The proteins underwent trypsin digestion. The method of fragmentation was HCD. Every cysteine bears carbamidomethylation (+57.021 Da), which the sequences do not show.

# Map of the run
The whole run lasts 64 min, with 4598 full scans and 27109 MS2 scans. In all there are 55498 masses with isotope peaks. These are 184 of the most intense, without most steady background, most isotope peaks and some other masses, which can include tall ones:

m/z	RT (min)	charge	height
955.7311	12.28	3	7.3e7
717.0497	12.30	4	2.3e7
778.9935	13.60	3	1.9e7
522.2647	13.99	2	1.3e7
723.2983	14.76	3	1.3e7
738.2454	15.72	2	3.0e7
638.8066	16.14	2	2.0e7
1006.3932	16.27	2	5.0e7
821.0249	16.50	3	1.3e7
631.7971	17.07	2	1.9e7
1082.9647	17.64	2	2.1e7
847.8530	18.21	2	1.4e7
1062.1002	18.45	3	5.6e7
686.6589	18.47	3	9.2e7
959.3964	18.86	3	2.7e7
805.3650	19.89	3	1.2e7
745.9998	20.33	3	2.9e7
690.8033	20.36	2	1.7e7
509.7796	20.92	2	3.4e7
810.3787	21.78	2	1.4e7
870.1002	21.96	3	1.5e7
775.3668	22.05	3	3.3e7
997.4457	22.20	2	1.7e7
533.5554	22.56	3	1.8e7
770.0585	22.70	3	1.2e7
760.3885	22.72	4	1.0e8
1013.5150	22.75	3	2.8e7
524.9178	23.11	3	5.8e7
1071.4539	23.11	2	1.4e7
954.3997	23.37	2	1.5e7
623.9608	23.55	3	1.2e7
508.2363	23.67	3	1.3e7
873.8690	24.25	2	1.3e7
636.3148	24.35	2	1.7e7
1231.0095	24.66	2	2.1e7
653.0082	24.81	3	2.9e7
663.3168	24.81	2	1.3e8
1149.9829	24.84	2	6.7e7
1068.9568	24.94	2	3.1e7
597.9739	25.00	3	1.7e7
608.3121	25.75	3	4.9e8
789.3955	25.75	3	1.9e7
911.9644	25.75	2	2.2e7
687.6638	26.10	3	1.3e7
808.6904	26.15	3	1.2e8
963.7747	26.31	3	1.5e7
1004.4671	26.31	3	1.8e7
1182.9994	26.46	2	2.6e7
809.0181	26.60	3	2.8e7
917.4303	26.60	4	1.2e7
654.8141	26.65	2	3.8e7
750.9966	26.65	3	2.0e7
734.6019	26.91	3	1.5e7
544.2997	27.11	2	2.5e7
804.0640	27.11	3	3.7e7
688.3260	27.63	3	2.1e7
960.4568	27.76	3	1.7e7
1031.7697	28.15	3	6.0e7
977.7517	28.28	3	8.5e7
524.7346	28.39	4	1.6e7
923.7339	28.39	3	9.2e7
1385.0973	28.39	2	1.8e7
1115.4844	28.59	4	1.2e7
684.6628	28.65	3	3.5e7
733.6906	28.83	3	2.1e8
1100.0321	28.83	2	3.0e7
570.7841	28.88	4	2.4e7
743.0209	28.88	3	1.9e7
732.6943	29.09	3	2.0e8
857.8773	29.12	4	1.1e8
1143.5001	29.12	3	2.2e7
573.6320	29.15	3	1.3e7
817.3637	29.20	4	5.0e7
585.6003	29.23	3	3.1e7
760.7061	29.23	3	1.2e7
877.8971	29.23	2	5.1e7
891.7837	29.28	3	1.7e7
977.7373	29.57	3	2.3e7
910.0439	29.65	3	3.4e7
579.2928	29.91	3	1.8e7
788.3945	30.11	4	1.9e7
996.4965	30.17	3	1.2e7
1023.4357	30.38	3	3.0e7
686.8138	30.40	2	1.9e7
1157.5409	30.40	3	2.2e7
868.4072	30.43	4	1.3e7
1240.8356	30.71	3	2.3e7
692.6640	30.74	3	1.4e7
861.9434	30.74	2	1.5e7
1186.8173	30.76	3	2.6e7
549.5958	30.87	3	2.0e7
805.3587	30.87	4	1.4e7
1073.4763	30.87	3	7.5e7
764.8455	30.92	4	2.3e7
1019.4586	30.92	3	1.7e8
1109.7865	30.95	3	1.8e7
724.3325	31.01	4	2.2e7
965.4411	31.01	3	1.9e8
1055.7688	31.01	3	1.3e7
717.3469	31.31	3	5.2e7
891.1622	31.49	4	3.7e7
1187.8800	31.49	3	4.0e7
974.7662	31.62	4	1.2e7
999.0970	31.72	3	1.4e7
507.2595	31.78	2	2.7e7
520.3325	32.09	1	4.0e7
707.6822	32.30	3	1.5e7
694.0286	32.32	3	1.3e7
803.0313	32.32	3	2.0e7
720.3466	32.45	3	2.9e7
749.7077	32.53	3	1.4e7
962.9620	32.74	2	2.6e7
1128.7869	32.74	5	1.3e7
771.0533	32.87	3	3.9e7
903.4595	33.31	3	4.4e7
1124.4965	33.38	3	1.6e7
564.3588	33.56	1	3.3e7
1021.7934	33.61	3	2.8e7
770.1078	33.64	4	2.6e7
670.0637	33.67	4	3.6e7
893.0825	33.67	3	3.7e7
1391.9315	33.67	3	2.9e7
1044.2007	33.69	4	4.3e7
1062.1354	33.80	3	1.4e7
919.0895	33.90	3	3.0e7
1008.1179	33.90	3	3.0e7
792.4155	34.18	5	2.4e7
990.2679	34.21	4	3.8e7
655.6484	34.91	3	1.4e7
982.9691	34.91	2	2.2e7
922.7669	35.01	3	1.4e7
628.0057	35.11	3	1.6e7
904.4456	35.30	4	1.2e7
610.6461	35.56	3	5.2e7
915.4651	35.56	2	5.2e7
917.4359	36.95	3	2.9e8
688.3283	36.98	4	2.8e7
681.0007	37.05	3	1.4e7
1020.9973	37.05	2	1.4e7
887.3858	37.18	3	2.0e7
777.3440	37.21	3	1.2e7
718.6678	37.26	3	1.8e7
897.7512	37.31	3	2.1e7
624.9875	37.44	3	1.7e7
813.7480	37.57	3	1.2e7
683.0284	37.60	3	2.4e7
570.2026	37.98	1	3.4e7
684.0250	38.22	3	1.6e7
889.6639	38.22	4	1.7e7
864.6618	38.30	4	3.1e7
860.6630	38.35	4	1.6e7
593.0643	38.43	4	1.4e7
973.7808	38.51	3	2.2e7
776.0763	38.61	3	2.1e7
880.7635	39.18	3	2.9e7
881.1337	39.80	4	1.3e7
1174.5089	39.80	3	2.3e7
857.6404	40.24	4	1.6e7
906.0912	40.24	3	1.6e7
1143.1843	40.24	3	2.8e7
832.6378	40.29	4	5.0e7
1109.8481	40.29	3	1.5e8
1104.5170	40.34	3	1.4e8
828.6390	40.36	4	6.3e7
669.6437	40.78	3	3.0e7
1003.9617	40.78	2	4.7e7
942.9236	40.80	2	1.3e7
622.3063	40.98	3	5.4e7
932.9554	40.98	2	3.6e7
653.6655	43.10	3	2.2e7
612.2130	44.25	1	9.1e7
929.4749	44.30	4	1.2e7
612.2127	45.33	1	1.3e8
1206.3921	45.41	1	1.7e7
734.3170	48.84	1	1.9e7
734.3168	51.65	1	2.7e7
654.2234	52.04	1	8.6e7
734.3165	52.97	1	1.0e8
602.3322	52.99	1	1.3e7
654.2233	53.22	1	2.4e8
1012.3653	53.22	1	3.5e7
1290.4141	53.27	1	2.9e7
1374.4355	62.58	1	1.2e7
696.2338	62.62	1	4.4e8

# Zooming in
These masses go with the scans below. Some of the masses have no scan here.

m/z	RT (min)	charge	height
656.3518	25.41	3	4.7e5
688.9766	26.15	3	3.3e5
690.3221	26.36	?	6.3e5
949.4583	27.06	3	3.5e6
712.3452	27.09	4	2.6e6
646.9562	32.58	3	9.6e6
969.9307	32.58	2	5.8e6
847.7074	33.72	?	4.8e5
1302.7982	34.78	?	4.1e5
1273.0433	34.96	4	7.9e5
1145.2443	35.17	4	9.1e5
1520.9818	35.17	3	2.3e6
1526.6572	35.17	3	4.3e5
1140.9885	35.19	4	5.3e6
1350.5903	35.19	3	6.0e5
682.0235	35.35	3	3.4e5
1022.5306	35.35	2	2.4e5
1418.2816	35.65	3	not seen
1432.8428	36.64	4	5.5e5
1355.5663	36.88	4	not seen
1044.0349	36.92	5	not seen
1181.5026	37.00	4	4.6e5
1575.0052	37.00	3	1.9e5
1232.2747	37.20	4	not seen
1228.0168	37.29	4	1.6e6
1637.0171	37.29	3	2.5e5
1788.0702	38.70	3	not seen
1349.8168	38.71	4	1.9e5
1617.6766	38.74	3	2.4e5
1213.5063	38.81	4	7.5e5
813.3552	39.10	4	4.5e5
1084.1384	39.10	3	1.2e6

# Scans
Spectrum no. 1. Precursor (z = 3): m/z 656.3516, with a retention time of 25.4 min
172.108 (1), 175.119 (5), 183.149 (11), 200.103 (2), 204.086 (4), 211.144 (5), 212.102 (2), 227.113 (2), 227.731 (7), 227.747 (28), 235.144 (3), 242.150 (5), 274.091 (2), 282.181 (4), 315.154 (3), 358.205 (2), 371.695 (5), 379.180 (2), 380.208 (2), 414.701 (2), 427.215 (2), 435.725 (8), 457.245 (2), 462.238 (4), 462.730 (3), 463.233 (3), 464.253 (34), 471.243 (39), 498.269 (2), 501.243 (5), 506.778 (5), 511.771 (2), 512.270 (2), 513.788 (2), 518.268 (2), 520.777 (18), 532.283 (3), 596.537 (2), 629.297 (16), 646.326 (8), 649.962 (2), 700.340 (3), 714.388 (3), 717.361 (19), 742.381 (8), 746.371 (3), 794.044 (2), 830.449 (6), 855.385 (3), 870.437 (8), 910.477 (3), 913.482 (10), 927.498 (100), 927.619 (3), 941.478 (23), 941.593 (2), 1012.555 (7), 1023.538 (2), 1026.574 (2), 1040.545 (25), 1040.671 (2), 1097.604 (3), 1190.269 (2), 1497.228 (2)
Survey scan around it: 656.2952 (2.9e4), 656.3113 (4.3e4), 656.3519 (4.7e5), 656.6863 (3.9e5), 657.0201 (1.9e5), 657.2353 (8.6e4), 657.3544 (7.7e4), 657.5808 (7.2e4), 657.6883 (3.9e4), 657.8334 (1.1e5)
Identified fragments:
175.119,y1
532.283,y5
646.326,y6
717.361,y7
830.449,y8
927.498,y9
464.253,y9^2
1026.574,y10
513.788,y10^2
1097.604,y11
501.243,b4
629.297,b5
315.154,b5^2
742.381,b6
371.695,b6^2
870.437,b7
435.725,b7^2
941.478,b8
471.243,b8^2
1040.545,b9
520.777,b9^2
700.340,y7-17
910.477,y9-17
227.113,b2-17
427.215,b7-17^2
462.238,b8-18^2
462.730,b8-17^2
511.771,b9-18^2
714.388,a6
913.482,a8
1012.555,a9
172.108,internal-QA-28
183.149,internal-PI-28
200.103,internal-QA
211.144,internal-PI
242.150,internal-QI
282.181,internal-PIA
463.233,b8-17^2 M+1
512.270,b9-18^2 M+1
Best match: SRQEQIQAVPIANSQAAR (99%)

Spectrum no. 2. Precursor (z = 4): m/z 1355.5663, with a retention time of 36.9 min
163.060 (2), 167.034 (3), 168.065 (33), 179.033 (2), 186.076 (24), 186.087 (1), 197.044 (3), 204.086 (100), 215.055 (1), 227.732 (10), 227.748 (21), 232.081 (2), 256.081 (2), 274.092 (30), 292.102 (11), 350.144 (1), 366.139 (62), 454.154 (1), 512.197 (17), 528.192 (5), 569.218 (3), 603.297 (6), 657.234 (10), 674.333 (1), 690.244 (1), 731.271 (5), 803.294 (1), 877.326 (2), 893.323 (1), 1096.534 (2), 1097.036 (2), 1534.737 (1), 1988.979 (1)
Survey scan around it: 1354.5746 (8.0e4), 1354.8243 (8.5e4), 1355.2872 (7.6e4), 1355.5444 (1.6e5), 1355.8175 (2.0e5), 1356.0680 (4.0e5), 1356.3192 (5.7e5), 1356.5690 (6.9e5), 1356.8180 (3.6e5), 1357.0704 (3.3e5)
Identified fragments: no ion series assigned
Best match: no confident match

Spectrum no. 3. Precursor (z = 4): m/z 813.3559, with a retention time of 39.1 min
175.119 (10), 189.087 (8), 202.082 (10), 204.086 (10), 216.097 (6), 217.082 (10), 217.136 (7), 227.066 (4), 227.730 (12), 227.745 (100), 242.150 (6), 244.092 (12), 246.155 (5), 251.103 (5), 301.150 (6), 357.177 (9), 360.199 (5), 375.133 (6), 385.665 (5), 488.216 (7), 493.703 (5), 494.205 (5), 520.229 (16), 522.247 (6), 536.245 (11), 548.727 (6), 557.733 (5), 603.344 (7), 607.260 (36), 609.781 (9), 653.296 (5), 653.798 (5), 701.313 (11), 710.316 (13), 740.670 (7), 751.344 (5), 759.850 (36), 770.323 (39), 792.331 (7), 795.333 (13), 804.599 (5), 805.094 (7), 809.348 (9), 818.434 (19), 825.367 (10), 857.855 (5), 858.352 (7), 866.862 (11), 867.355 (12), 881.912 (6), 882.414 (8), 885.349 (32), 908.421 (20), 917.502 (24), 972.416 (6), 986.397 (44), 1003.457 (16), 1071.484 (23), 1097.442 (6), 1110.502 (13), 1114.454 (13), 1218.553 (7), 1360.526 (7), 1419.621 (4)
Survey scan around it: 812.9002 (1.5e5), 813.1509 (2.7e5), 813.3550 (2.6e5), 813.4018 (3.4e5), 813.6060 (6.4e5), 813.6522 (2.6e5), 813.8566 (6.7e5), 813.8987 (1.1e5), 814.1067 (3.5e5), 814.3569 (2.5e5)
Identified fragments:
175.119,y1
246.155,y2
360.199,y3
520.229,y4
607.260,y5
770.323,y6
385.665,y6^2
885.349,y7
986.397,y8
493.703,y8^2
1114.454,y9
557.733,y9^2
1360.526,y11
866.862,y14^2
795.333,b8
908.421,b9
1071.484,b10
536.245,b10^2
1218.553,b11
609.781,b11^2
653.296,b12^2
1419.621,b13
710.316,b13^2
759.850,b14^2
825.367,b15^2
881.912,b16^2
1003.457,b18^2
548.727,y9-18^2
792.331,y13-18^2
857.855,y14-18^2
701.313,b13-18^2
751.344,b14-17^2
189.087,internal-TD-28
202.082,internal-SN
216.097,internal-SQ
217.082,internal-TD
242.150,internal-LQ
244.092,internal-QD
251.103,internal-YS
301.150,internal-SNV
357.177,internal-LQD
375.133,internal-QDM
488.216,internal-MLQD
494.205,y8^2 M+1
653.798,b12^2 M+1
858.352,y14-18^2 M+1
882.414,b16^2 M+1
Best match: VSQGHNGDLYFSNVMLQDMQTDYSCNAR (99%)

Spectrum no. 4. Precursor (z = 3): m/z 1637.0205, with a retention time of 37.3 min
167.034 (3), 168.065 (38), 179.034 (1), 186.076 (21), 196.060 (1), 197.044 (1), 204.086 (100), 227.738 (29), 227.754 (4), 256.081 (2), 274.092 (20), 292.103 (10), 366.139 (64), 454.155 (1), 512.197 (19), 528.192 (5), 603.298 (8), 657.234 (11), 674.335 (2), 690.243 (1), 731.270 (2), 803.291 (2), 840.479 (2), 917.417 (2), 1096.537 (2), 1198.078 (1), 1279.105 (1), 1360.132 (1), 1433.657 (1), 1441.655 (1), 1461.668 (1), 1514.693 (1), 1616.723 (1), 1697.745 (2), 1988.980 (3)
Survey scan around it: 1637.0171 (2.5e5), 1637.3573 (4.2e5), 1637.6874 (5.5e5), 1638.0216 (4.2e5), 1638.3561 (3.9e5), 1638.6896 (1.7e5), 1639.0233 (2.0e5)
Identified fragments:
603.298,y5
674.335,y6
917.417,y8
840.479,b8
168.065,HexNAc-2H2O oxonium
186.076,HexNAc-H2O oxonium
204.086,HexNAc oxonium
274.092,NeuAc-H2O oxonium
292.103,NeuAc oxonium
366.139,HexHexNAc oxonium
512.197,HexHexNAcFuc oxonium
528.192,Hex2HexNAc oxonium
657.234,HexHexNAcNeuAc oxonium
1096.537,Y1^2
1198.078,Y2^2
1279.105,Y3^2
1360.132,Y4^2
1988.980,Y0
Best match: AVISLLN(HexNAc6Hex6Fuc1NeuAc2)ETMNEAPEETK as its M+1 isotope (90%)

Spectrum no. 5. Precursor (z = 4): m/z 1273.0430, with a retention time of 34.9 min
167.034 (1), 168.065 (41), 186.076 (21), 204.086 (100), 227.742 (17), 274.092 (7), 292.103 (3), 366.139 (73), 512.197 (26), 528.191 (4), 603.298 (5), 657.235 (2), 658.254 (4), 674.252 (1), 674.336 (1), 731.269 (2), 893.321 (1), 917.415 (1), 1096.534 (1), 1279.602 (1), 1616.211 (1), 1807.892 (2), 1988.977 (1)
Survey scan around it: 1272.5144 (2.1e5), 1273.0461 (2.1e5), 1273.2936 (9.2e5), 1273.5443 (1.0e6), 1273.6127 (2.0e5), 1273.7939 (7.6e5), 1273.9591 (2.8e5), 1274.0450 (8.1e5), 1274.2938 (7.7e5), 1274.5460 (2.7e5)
Identified fragments: no ion series assigned
Best match: unidentified

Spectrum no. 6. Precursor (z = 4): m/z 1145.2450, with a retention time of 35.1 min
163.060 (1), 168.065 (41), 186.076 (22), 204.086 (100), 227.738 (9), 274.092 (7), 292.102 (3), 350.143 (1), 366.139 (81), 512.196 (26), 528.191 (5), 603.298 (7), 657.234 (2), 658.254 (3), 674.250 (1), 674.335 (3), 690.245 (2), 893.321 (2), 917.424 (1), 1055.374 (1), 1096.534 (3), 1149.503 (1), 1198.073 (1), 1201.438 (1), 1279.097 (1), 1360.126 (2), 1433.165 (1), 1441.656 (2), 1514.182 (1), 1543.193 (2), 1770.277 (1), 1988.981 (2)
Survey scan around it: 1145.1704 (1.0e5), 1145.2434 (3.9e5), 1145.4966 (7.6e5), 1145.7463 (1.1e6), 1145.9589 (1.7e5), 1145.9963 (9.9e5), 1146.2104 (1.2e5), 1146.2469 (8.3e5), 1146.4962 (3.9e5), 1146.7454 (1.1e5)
Identified fragments:
603.298,y5
674.335,y6
917.424,y8
1149.503,y10
168.065,HexNAc-2H2O oxonium
186.076,HexNAc-H2O oxonium
204.086,HexNAc oxonium
366.139,HexHexNAc oxonium
512.196,HexHexNAcFuc oxonium
528.191,Hex2HexNAc oxonium
1096.534,Y1^2
1198.073,Y2^2
1279.097,Y3^2
1360.126,Y4^2
1988.981,Y0
Best match: AVISLLNETMNEAPEETK with an N-glycan of about 2588 Da, composition not settled, taking the precursor as the M+1 isotope peak (90%)

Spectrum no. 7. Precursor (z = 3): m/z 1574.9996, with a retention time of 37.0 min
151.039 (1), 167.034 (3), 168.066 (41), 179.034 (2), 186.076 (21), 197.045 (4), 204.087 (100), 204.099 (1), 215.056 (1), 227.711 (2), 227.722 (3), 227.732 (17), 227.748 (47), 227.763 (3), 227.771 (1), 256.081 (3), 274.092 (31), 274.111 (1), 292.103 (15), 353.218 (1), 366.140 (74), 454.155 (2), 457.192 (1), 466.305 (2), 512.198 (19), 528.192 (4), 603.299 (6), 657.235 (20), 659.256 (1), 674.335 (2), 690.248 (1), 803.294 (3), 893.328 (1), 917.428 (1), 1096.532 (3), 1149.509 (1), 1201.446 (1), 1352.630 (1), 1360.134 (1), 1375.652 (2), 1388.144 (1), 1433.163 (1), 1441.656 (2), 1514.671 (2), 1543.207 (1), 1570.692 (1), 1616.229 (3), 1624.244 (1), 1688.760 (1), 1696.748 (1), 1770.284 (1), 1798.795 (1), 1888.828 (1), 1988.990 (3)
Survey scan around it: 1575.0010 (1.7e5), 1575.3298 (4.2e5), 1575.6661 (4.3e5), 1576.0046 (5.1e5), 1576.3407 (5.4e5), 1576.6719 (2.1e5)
Identified fragments:
603.299,y5
674.335,y6
917.428,y8
1149.509,y10
1688.760,y15-17
353.218,b4-18
466.305,b5-18
168.066,HexNAc-2H2O oxonium
186.076,HexNAc-H2O oxonium
204.087,HexNAc oxonium
274.092,NeuAc-H2O oxonium
292.103,NeuAc oxonium
366.140,HexHexNAc oxonium
512.198,HexHexNAcFuc oxonium
528.192,Hex2HexNAc oxonium
657.235,HexHexNAcNeuAc oxonium
1096.532,Y1^2
1360.134,Y4^2
1988.990,Y0
457.192,internal-PEET
Best match: AVISLLNETMNEAPEETK plus an N-glycan near 2733 Da; its composition is open, taking the precursor as the M+1 isotope peak (90%)

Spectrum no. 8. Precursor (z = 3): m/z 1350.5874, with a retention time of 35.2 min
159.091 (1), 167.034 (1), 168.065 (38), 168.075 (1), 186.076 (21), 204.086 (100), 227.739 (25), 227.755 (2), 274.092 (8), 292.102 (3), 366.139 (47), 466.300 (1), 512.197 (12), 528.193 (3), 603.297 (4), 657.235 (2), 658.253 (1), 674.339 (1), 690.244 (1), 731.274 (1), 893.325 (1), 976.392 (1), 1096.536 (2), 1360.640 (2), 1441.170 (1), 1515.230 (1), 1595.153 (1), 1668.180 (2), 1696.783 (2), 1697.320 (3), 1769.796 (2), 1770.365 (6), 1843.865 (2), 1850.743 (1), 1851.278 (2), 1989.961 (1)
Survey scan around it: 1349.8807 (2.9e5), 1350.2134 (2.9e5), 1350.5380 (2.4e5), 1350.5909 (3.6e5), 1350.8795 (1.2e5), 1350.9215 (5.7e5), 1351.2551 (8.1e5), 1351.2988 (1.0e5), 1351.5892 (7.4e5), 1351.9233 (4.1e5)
Identified fragments: no ion series assigned
Best match: unidentified

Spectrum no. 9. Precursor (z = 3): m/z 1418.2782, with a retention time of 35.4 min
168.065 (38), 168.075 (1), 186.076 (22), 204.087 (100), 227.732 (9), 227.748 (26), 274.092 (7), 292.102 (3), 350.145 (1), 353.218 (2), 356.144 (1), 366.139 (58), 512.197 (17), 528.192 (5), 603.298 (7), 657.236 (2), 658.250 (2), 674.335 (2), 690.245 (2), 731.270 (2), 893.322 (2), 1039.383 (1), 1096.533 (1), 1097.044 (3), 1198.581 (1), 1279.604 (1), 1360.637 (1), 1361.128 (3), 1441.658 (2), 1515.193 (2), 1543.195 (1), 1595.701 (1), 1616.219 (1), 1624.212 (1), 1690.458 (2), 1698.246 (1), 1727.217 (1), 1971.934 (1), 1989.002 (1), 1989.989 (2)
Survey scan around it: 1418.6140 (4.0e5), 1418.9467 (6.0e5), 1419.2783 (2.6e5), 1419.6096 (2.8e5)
Identified fragments: no ion series assigned
Best match: unassigned

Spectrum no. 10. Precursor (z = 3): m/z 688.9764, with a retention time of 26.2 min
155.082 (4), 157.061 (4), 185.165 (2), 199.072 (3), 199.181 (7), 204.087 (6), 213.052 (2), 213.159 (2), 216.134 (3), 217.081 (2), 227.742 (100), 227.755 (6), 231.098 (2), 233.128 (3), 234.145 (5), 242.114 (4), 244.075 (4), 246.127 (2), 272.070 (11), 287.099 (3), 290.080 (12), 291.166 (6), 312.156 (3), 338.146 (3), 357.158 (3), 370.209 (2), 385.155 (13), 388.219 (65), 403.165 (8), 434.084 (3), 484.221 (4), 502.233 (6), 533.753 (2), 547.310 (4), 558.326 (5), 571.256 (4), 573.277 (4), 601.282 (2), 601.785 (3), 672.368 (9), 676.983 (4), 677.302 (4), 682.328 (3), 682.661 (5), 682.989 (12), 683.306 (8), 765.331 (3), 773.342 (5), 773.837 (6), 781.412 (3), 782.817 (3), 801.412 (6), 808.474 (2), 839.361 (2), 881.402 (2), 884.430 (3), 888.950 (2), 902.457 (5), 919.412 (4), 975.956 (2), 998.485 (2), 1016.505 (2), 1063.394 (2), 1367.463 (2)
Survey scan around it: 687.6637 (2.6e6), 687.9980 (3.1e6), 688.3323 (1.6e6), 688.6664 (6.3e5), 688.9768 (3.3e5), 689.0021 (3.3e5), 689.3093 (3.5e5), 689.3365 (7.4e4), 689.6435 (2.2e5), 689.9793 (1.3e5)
Identified fragments:
234.145,y2
291.166,y3
388.219,y4
558.326,y6
672.368,y7
801.412,y8
902.457,y9
1016.505,y10
290.080,b2
403.165,b3
502.233,b4
216.134,y2-18
370.209,y4-18
998.485,y10-18
773.342,y16-18^2
773.837,y16-17^2
272.070,b2-18
385.155,b3-18
484.221,b4-18
571.256,b5-18
683.306,parent-17^3
155.082,internal-PG
185.165,internal-LV-28
213.159,internal-LV
231.098,internal-TE
242.114,internal-PGS
287.099,internal-GND
Best match: ECLVSSSGNDNTENGLPGSK (99%)

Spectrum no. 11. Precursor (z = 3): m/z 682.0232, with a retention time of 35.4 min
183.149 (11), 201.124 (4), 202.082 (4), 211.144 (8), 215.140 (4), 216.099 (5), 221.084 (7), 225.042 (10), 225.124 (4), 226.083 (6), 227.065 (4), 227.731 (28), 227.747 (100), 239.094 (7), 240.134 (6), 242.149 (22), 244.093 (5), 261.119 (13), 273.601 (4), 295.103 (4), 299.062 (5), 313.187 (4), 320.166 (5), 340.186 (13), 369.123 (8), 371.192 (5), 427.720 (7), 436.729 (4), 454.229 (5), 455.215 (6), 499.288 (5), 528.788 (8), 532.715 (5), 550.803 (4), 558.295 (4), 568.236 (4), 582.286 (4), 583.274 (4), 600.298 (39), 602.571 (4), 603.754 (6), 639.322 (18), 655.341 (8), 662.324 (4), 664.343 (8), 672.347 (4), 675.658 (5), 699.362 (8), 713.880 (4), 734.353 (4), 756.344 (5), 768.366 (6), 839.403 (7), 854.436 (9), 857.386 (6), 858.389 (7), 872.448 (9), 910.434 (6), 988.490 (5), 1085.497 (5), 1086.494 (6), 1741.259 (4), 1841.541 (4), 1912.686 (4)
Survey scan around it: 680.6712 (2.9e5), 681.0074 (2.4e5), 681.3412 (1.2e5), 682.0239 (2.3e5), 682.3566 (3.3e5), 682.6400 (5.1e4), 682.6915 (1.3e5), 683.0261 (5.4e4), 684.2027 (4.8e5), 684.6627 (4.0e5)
Identified fragments:
261.119,y2
600.298,y5
699.362,y6
988.490,y9
242.149,b2
313.187,b3
499.288,b5
872.448,b9
244.093,y2-17
582.286,y5-18
583.274,y5-17
225.124,b2-17
854.436,b9-18
340.186,internal-PLE
454.229,internal-PLEN
Best match: IQASVATNSIASTTVPLENQ (90%)

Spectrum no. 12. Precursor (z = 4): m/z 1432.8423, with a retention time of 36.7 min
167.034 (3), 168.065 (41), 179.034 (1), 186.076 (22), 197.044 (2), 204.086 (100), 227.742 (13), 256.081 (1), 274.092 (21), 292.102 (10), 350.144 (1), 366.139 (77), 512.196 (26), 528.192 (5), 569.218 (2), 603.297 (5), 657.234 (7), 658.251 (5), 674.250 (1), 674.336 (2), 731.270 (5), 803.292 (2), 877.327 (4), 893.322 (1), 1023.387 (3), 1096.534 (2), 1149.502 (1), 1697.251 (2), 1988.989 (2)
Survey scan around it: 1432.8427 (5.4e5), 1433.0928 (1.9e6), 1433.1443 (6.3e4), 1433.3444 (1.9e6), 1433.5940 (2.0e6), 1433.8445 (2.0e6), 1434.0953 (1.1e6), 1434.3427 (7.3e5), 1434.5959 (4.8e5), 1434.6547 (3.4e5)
Identified fragments: no ion series assigned
Best match: no confident match

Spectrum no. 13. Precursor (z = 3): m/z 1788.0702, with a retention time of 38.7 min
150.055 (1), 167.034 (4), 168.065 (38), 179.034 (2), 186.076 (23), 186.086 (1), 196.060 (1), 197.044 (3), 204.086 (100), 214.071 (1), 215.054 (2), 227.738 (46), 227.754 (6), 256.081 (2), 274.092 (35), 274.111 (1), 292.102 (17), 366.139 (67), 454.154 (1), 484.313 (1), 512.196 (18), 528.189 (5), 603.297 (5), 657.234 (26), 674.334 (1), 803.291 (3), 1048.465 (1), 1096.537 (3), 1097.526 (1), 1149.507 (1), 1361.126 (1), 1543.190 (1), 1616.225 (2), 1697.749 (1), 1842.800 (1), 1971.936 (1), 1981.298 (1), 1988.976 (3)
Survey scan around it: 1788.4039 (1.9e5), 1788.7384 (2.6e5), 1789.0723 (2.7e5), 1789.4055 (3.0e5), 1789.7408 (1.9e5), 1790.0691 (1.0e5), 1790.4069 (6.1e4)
Identified fragments:
603.297,y5
674.334,y6
1048.465,y9
1149.507,y10
484.313,b5
168.065,HexNAc-2H2O oxonium
186.076,HexNAc-H2O oxonium
204.086,HexNAc oxonium
274.092,NeuAc-H2O oxonium
292.102,NeuAc oxonium
366.139,HexHexNAc oxonium
512.196,HexHexNAcFuc oxonium
528.189,Hex2HexNAc oxonium
657.234,HexHexNAcNeuAc oxonium
1096.537,Y1^2
1988.976,Y0
Best match: AVISLLN(HexNAc6Hex7Fuc1NeuAc3)ETMNEAPEETK as its M+1 isotope (90%)

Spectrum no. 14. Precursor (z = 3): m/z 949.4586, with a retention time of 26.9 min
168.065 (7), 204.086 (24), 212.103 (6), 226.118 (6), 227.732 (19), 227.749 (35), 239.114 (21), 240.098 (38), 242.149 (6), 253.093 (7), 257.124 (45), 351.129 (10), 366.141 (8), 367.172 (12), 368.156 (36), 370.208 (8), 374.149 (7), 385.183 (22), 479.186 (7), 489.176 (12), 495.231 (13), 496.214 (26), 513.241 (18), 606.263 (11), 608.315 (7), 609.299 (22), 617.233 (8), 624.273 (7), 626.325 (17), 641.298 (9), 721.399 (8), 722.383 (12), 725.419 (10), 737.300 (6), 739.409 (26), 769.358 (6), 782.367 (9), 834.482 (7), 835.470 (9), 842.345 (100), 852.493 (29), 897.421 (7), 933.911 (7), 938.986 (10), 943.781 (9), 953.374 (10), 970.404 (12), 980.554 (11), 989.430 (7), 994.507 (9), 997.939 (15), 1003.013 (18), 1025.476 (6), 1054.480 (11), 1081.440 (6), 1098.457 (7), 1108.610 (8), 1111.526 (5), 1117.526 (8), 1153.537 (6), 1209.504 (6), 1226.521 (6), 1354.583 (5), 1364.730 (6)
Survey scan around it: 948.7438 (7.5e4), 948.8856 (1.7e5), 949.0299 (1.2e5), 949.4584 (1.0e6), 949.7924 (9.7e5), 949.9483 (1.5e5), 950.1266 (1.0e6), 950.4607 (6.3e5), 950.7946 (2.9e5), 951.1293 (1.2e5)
Identified fragments:
374.149,y3
489.176,y4
617.233,y5
842.345,y7
970.404,y8
1098.457,y9
1226.521,y10
1354.583,y11
933.911,y15^2
997.939,y16^2
1054.480,y17^2
257.124,b2
385.183,b3
513.241,b4
626.325,b5
739.409,b6
852.493,b7
980.554,b8
1108.610,b9
1364.730,b11
953.374,y8-17
1081.440,y9-17
1209.504,y10-17
989.430,y16-17^2
239.114,b2-18
240.098,b2-17
367.172,b3-18
368.156,b3-17
495.231,b4-18
496.214,b4-17
608.315,b5-18
609.299,b5-17
721.399,b6-18
722.383,b6-17
834.482,b7-18
835.470,b7-17
943.781,parent-17^3
226.118,internal-QP
242.149,internal-QL
253.093,internal-N(deam)H
370.208,internal-QQL
606.263,internal-PQQN(deam)H
737.300,internal-PQQN(deam)HM
Best match: QQQQLLIQQQQQQQQQPQQN(deam)HMS (98%)

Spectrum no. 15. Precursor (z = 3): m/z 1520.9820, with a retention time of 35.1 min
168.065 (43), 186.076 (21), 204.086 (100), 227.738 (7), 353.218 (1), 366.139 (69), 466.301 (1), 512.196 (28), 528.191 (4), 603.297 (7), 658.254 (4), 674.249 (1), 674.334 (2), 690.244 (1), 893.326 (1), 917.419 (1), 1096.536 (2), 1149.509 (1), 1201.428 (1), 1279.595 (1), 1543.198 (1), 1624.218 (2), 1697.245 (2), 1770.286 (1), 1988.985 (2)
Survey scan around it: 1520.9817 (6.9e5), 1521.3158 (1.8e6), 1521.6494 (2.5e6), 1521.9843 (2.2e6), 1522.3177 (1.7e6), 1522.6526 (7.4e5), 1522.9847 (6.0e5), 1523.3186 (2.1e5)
Identified fragments:
603.297,y5
674.334,y6
917.419,y8
1149.509,y10
353.218,b4-18
466.301,b5-18
168.065,HexNAc-2H2O oxonium
186.076,HexNAc-H2O oxonium
204.086,HexNAc oxonium
366.139,HexHexNAc oxonium
512.196,HexHexNAcFuc oxonium
528.191,Hex2HexNAc oxonium
1096.536,Y1^2
1988.985,Y0
Best match: AVISLLNETMNEAPEETK, glycosylated (about 2571 Da of glycan, composition uncertain), taking the precursor as the M+1 isotope peak (90%)

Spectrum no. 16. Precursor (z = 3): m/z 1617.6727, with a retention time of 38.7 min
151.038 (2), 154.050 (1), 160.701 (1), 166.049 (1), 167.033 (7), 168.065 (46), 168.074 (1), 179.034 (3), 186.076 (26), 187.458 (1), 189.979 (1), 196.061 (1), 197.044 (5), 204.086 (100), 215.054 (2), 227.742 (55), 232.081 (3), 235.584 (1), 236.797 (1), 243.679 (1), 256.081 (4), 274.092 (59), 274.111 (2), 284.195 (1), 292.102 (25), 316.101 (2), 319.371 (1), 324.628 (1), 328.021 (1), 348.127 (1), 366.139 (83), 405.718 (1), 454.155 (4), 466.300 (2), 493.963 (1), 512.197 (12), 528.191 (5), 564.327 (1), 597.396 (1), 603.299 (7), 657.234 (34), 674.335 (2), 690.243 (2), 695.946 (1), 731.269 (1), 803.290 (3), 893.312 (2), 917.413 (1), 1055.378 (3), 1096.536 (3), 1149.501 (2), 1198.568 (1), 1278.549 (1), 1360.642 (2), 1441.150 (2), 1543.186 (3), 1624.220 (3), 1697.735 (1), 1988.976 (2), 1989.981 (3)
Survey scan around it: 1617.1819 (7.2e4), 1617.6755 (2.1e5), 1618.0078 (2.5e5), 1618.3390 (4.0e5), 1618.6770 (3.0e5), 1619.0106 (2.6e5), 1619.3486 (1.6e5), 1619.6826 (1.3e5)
Identified fragments:
603.299,y5
674.335,y6
917.413,y8
1149.501,y10
1278.549,y11
284.195,b3
597.396,b6
466.300,b5-18
168.065,HexNAc-2H2O oxonium
186.076,HexNAc-H2O oxonium
204.086,HexNAc oxonium
274.092,NeuAc-H2O oxonium
292.102,NeuAc oxonium
366.139,HexHexNAc oxonium
512.197,HexHexNAcFuc oxonium
528.191,Hex2HexNAc oxonium
657.234,HexHexNAcNeuAc oxonium
1096.536,Y1^2
1441.150,Y5^2
1988.976,Y0
1989.981,Y0 M+1
Best match: AVISLLNETMNEAPEETK, glycosylated (about 2862 Da of glycan, composition uncertain) (90%)

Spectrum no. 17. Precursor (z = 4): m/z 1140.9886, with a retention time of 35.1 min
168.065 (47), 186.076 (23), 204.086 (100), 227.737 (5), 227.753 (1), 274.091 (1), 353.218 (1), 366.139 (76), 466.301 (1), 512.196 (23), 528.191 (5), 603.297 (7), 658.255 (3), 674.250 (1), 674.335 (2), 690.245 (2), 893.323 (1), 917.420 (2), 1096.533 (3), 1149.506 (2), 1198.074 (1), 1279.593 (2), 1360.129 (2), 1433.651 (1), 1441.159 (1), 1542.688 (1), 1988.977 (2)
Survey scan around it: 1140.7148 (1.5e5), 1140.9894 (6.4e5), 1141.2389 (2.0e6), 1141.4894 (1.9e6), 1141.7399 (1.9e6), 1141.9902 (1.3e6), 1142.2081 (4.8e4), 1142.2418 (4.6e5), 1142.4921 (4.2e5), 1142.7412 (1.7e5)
Identified fragments:
603.297,y5
674.335,y6
917.420,y8
1149.506,y10
353.218,b4-18
466.301,b5-18
168.065,HexNAc-2H2O oxonium
186.076,HexNAc-H2O oxonium
204.086,HexNAc oxonium
274.091,NeuAc-H2O oxonium
366.139,HexHexNAc oxonium
512.196,HexHexNAcFuc oxonium
528.191,Hex2HexNAc oxonium
1096.533,Y1^2
1198.074,Y2^2
1360.129,Y4^2
1441.159,Y5^2
1988.977,Y0
Best match: AVISLLNETMNEAPEETK carrying about 2571 Da of N-glycan of unsettled composition, taking the precursor as the M+1 isotope peak (90%)

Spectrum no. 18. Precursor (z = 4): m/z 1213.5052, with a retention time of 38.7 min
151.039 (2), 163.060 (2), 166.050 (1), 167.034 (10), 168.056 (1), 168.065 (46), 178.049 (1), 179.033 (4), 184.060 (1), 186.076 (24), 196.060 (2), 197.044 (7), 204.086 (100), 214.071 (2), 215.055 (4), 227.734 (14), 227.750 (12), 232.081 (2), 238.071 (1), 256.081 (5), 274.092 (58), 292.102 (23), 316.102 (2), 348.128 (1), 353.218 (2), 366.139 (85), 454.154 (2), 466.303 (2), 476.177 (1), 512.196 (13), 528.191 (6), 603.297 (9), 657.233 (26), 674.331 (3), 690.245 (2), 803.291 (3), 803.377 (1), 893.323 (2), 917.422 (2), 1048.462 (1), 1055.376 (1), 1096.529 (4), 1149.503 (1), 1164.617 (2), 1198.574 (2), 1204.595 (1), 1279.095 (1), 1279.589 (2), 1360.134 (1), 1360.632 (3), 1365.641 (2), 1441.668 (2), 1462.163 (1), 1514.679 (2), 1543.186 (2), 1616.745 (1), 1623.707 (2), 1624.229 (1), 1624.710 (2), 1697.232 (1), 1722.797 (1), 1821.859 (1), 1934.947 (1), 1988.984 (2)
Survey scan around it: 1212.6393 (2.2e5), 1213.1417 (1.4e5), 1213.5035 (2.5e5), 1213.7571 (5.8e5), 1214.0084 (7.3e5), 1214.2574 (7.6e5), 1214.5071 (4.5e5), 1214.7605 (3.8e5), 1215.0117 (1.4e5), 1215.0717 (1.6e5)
Identified fragments:
603.297,y5
674.331,y6
803.377,y7
917.422,y8
1048.462,y9
1149.503,y10
353.218,b4-18
466.303,b5-18
168.065,HexNAc-2H2O oxonium
186.076,HexNAc-H2O oxonium
204.086,HexNAc oxonium
274.092,NeuAc-H2O oxonium
292.102,NeuAc oxonium
366.139,HexHexNAc oxonium
512.196,HexHexNAcFuc oxonium
528.191,Hex2HexNAc oxonium
657.233,HexHexNAcNeuAc oxonium
1096.529,Y1^2
1279.095,Y3^2
1360.134,Y4^2
1988.984,Y0
476.177,internal-NETM
1279.589,Y3^2 M+1
1360.632,Y4^2 M+1
Best match: AVISLLNETMNEAPEETK plus an N-glycan near 2862 Da; its composition is open (90%)

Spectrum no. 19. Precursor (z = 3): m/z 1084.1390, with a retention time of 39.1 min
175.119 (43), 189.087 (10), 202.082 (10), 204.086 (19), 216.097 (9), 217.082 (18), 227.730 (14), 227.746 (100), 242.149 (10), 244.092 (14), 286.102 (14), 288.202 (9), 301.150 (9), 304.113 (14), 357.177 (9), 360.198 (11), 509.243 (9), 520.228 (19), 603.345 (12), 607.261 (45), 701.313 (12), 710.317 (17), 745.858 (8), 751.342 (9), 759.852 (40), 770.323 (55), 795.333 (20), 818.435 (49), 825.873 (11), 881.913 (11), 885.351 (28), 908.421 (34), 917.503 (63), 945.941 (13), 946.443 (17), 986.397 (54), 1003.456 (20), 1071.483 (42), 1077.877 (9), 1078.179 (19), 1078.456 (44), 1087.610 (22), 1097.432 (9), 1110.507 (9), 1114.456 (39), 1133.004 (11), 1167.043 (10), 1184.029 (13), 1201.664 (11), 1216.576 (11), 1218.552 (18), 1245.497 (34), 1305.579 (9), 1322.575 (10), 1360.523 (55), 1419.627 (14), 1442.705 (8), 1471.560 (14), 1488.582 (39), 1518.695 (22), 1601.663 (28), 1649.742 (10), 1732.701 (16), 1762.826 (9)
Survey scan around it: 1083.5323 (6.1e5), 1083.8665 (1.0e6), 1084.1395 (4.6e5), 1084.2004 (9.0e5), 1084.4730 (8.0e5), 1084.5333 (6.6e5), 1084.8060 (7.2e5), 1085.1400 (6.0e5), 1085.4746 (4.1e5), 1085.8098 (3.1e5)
Same neutral mass as scan 3, in a different charge state and at about the same time. The peaks in common include scan 3's y3, y4, y5, y6, y7, y8, y9 and y11.
Identified fragments:
175.119,y1
360.198,y3
520.228,y4
607.261,y5
770.323,y6
885.351,y7
986.397,y8
1114.456,y9
1245.497,y10
1360.523,y11
1488.582,y12
1601.663,y13
1732.701,y14
509.243,b5
795.333,b8
908.421,b9
1071.483,b10
1218.552,b11
1305.579,b12
1419.627,b13
710.317,b13^2
1518.695,b14
759.852,b14^2
1649.742,b15
1762.826,b16
881.913,b16^2
945.941,b17^2
1003.456,b18^2
1133.004,b20^2
1322.575,b23^2
1097.432,y9-17
1471.560,y12-17
701.313,b13-18^2
751.342,b14-17^2
1078.456,parent-17^3
202.082,internal-SN
216.097,internal-SQ
242.149,internal-LQ
244.092,internal-QD
301.150,internal-SNV
357.177,internal-LQD
946.443,b17^2 M+1
Best match: VSQGHNGDLYFSNVMLQDMQTDYSCNAR (99%)
Apparently also in the isolation window: SESLQQNLLHGYAFSQDENGIVSQSEVIR, charge 3, m/z 1083.53; its peaks: b2 217.082, y2 288.202, b3 304.113, y5 603.345, y7 818.435, y8 917.503, y10 1087.610

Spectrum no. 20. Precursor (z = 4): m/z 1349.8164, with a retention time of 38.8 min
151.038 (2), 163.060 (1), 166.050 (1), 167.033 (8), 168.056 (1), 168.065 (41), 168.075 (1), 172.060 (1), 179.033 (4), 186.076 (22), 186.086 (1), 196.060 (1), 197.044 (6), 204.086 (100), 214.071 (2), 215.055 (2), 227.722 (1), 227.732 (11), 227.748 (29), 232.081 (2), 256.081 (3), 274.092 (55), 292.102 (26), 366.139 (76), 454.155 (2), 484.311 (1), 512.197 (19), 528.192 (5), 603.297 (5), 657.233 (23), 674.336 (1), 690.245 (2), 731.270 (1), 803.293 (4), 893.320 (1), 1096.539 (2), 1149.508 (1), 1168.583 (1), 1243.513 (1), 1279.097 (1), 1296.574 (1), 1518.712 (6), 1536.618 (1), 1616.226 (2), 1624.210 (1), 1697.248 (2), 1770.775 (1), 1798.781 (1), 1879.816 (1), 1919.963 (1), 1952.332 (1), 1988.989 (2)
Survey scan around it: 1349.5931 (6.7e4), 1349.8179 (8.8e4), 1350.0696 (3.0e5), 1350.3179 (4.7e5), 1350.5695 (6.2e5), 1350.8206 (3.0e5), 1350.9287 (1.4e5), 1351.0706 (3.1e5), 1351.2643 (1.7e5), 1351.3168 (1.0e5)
Identified fragments:
603.297,y5
674.336,y6
1149.508,y10
484.311,b5
1168.583,b11-18
168.065,HexNAc-2H2O oxonium
186.076,HexNAc-H2O oxonium
204.086,HexNAc oxonium
274.092,NeuAc-H2O oxonium
292.102,NeuAc oxonium
366.139,HexHexNAc oxonium
512.197,HexHexNAcFuc oxonium
528.192,Hex2HexNAc oxonium
657.233,HexHexNAcNeuAc oxonium
1096.539,Y1^2
1279.097,Y3^2
1988.989,Y0
Best match: AVISLLNETMNEAPEETK with an N-glycan of about 3406 Da, composition not settled, taking the precursor as the M+1 isotope peak (90%)

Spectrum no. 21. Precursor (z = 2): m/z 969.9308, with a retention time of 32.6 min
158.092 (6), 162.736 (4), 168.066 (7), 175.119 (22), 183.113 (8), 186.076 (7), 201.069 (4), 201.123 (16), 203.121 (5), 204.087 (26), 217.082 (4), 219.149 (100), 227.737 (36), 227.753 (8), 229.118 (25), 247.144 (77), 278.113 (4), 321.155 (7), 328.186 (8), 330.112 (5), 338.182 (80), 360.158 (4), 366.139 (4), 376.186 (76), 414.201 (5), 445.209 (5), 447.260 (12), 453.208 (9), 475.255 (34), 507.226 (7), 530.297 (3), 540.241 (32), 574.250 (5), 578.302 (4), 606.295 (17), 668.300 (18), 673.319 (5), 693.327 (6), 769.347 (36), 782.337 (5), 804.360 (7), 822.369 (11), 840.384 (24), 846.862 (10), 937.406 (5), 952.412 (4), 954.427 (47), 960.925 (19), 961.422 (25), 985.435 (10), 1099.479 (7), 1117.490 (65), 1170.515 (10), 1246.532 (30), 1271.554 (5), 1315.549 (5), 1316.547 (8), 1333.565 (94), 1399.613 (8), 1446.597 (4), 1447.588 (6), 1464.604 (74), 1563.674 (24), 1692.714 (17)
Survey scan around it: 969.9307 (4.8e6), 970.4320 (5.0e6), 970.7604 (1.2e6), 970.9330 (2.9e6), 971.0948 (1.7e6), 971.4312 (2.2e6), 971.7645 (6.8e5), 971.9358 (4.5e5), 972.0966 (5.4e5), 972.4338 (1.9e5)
Identified fragments:
175.119,y1
338.182,y2
453.208,y3
540.241,y4
668.300,y5
769.347,y6
840.384,y7
954.427,y8
1117.490,y9
1246.532,y10
1333.565,y11
1464.604,y12
1563.674,y13
782.337,y13^2
1692.714,y14
846.862,y14^2
247.144,b2
376.186,b3
475.255,b4
606.295,b5
693.327,b6
822.369,b7
985.435,b8
1099.479,b9
1170.515,b10
1271.554,b11
1399.613,b12
158.092,y1-17
321.155,y2-17
937.406,y8-17
1315.549,y11-18
1316.547,y11-17
1446.597,y12-18
1447.588,y12-17
804.360,b7-18
219.149,a2
447.260,a4
578.302,a5
960.925,parent-18^2
961.422,parent-17^2
201.123,internal-VE-28
217.082,internal-SE
229.118,internal-VE
278.113,internal-YN
328.186,internal-VEV
360.158,internal-EVM
Best match: FVEVMSEYNATQSDYR (99%)

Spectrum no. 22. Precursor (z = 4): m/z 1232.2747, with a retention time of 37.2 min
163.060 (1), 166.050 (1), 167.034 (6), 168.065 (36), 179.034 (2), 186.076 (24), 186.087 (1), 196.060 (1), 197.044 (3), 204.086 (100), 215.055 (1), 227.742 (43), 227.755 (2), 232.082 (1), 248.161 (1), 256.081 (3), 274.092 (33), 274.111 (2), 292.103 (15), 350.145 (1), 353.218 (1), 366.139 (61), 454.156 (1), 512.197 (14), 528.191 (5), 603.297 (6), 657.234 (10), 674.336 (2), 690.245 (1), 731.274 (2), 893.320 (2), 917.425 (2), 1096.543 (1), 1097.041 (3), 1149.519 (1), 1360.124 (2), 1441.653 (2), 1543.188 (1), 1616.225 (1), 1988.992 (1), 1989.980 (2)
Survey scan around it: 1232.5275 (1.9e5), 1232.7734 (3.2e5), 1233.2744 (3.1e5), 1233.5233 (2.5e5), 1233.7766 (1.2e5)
Identified fragments:
248.161,y2
603.297,y5
674.336,y6
917.425,y8
1149.519,y10
353.218,b4-18
168.065,HexNAc-2H2O oxonium
186.076,HexNAc-H2O oxonium
204.086,HexNAc oxonium
274.092,NeuAc-H2O oxonium
292.103,NeuAc oxonium
366.139,HexHexNAc oxonium
512.197,HexHexNAcFuc oxonium
528.191,Hex2HexNAc oxonium
657.234,HexHexNAcNeuAc oxonium
1096.543,Y1^2
1360.124,Y4^2
1988.992,Y0
1097.041,Y1^2 M+1
1989.980,Y0 M+1
Best match: AVISLLNETMNEAPEETK with an N-glycan of about 2936 Da, composition not settled, taking the precursor as the M+1 isotope peak (90%)

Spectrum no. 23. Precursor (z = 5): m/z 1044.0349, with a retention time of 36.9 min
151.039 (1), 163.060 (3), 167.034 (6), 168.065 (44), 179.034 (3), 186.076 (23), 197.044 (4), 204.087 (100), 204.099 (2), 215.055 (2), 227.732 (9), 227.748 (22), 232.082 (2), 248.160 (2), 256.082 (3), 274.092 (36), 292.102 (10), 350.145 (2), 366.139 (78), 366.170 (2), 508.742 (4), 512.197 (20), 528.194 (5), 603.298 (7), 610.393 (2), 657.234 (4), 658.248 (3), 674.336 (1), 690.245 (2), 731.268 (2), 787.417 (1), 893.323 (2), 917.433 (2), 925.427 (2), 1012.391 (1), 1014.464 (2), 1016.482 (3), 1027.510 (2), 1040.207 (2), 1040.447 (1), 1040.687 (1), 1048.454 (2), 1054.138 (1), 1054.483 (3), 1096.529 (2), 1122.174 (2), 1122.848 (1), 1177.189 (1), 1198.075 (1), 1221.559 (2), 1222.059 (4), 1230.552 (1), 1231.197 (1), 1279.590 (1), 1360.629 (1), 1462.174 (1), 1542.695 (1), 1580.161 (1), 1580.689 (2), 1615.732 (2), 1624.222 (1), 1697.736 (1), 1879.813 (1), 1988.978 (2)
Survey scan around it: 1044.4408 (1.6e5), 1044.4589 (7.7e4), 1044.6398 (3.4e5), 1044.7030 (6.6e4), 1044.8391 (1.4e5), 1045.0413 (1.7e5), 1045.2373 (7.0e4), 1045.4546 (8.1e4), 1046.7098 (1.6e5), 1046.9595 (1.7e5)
Identified fragments:
248.160,y2
603.298,y5
674.336,y6
1048.454,y9
168.065,HexNAc-2H2O oxonium
186.076,HexNAc-H2O oxonium
204.087,HexNAc oxonium
274.092,NeuAc-H2O oxonium
292.102,NeuAc oxonium
366.139,HexHexNAc oxonium
512.197,HexHexNAcFuc oxonium
528.194,Hex2HexNAc oxonium
657.234,HexHexNAcNeuAc oxonium
1096.529,Y1^2
1198.075,Y2^2
1988.978,Y0
Best match: AVISLLNETMNEAPEETK, glycosylated (about 3227 Da of glycan, composition uncertain) (90%)

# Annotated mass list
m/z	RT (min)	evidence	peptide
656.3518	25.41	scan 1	SRQEQIQAVPIANSQAAR
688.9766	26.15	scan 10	ECLVSSSGNDNTENGLPGSK
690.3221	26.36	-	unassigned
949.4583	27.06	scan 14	QQQQLLIQQQQQQQQQPQQN(deam)HMS
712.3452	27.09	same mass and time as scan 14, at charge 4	QQQQLLIQQQQQQQQQPQQN(deam)HMS
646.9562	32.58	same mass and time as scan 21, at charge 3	FVEVMSEYNATQSDYR
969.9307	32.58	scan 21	FVEVMSEYNATQSDYR
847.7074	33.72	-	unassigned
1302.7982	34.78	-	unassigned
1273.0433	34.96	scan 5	unassigned
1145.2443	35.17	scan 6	AVISLLNETMNEAPEETK, glycosylated (about 2588 Da of glycan, composition uncertain), taking the precursor as the M+1 isotope peak
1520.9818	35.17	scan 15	AVISLLNETMNEAPEETK with an N-glycan of about 2571 Da, composition not settled, taking the precursor as the M+1 isotope peak
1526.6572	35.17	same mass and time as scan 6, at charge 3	AVISLLNETMNEAPEETK with an N-glycan of about 2588 Da, composition not settled, taking the precursor as the M+1 isotope peak
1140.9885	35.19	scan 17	AVISLLNETMNEAPEETK plus an N-glycan near 2571 Da; its composition is open, taking the precursor as the M+1 isotope peak
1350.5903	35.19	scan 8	unassigned
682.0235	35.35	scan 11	IQASVATNSIASTTVPLENQ
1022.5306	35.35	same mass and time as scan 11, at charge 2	IQASVATNSIASTTVPLENQ
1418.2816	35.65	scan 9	unassigned
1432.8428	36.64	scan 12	unassigned
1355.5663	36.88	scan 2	unassigned
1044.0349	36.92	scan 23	AVISLLNETMNEAPEETK plus an N-glycan near 3227 Da; its composition is open
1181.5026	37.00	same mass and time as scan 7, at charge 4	AVISLLNETMNEAPEETK plus an N-glycan near 2733 Da; its composition is open, taking the precursor as the M+1 isotope peak
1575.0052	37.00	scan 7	AVISLLNETMNEAPEETK carrying about 2733 Da of N-glycan of unsettled composition, taking the precursor as the M+1 isotope peak
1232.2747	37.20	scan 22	AVISLLNETMNEAPEETK plus an N-glycan near 2936 Da; its composition is open, taking the precursor as the M+1 isotope peak
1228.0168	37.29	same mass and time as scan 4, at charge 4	AVISLLN(HexNAc6Hex6Fuc1NeuAc2)ETMNEAPEETK as its M+1 isotope
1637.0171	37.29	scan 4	AVISLLN(HexNAc6Hex6Fuc1NeuAc2)ETMNEAPEETK as its M+1 isotope
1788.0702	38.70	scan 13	AVISLLN(HexNAc6Hex7Fuc1NeuAc3)ETMNEAPEETK as its M+1 isotope
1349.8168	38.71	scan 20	AVISLLNETMNEAPEETK with an N-glycan of about 3406 Da, composition not settled, taking the precursor as the M+1 isotope peak
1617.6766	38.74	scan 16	AVISLLNETMNEAPEETK with an N-glycan of about 2862 Da, composition not settled
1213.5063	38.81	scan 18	AVISLLNETMNEAPEETK with an N-glycan of about 2862 Da, composition not settled
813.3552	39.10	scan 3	VSQGHNGDLYFSNVMLQDMQTDYSCNAR
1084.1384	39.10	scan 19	VSQGHNGDLYFSNVMLQDMQTDYSCNAR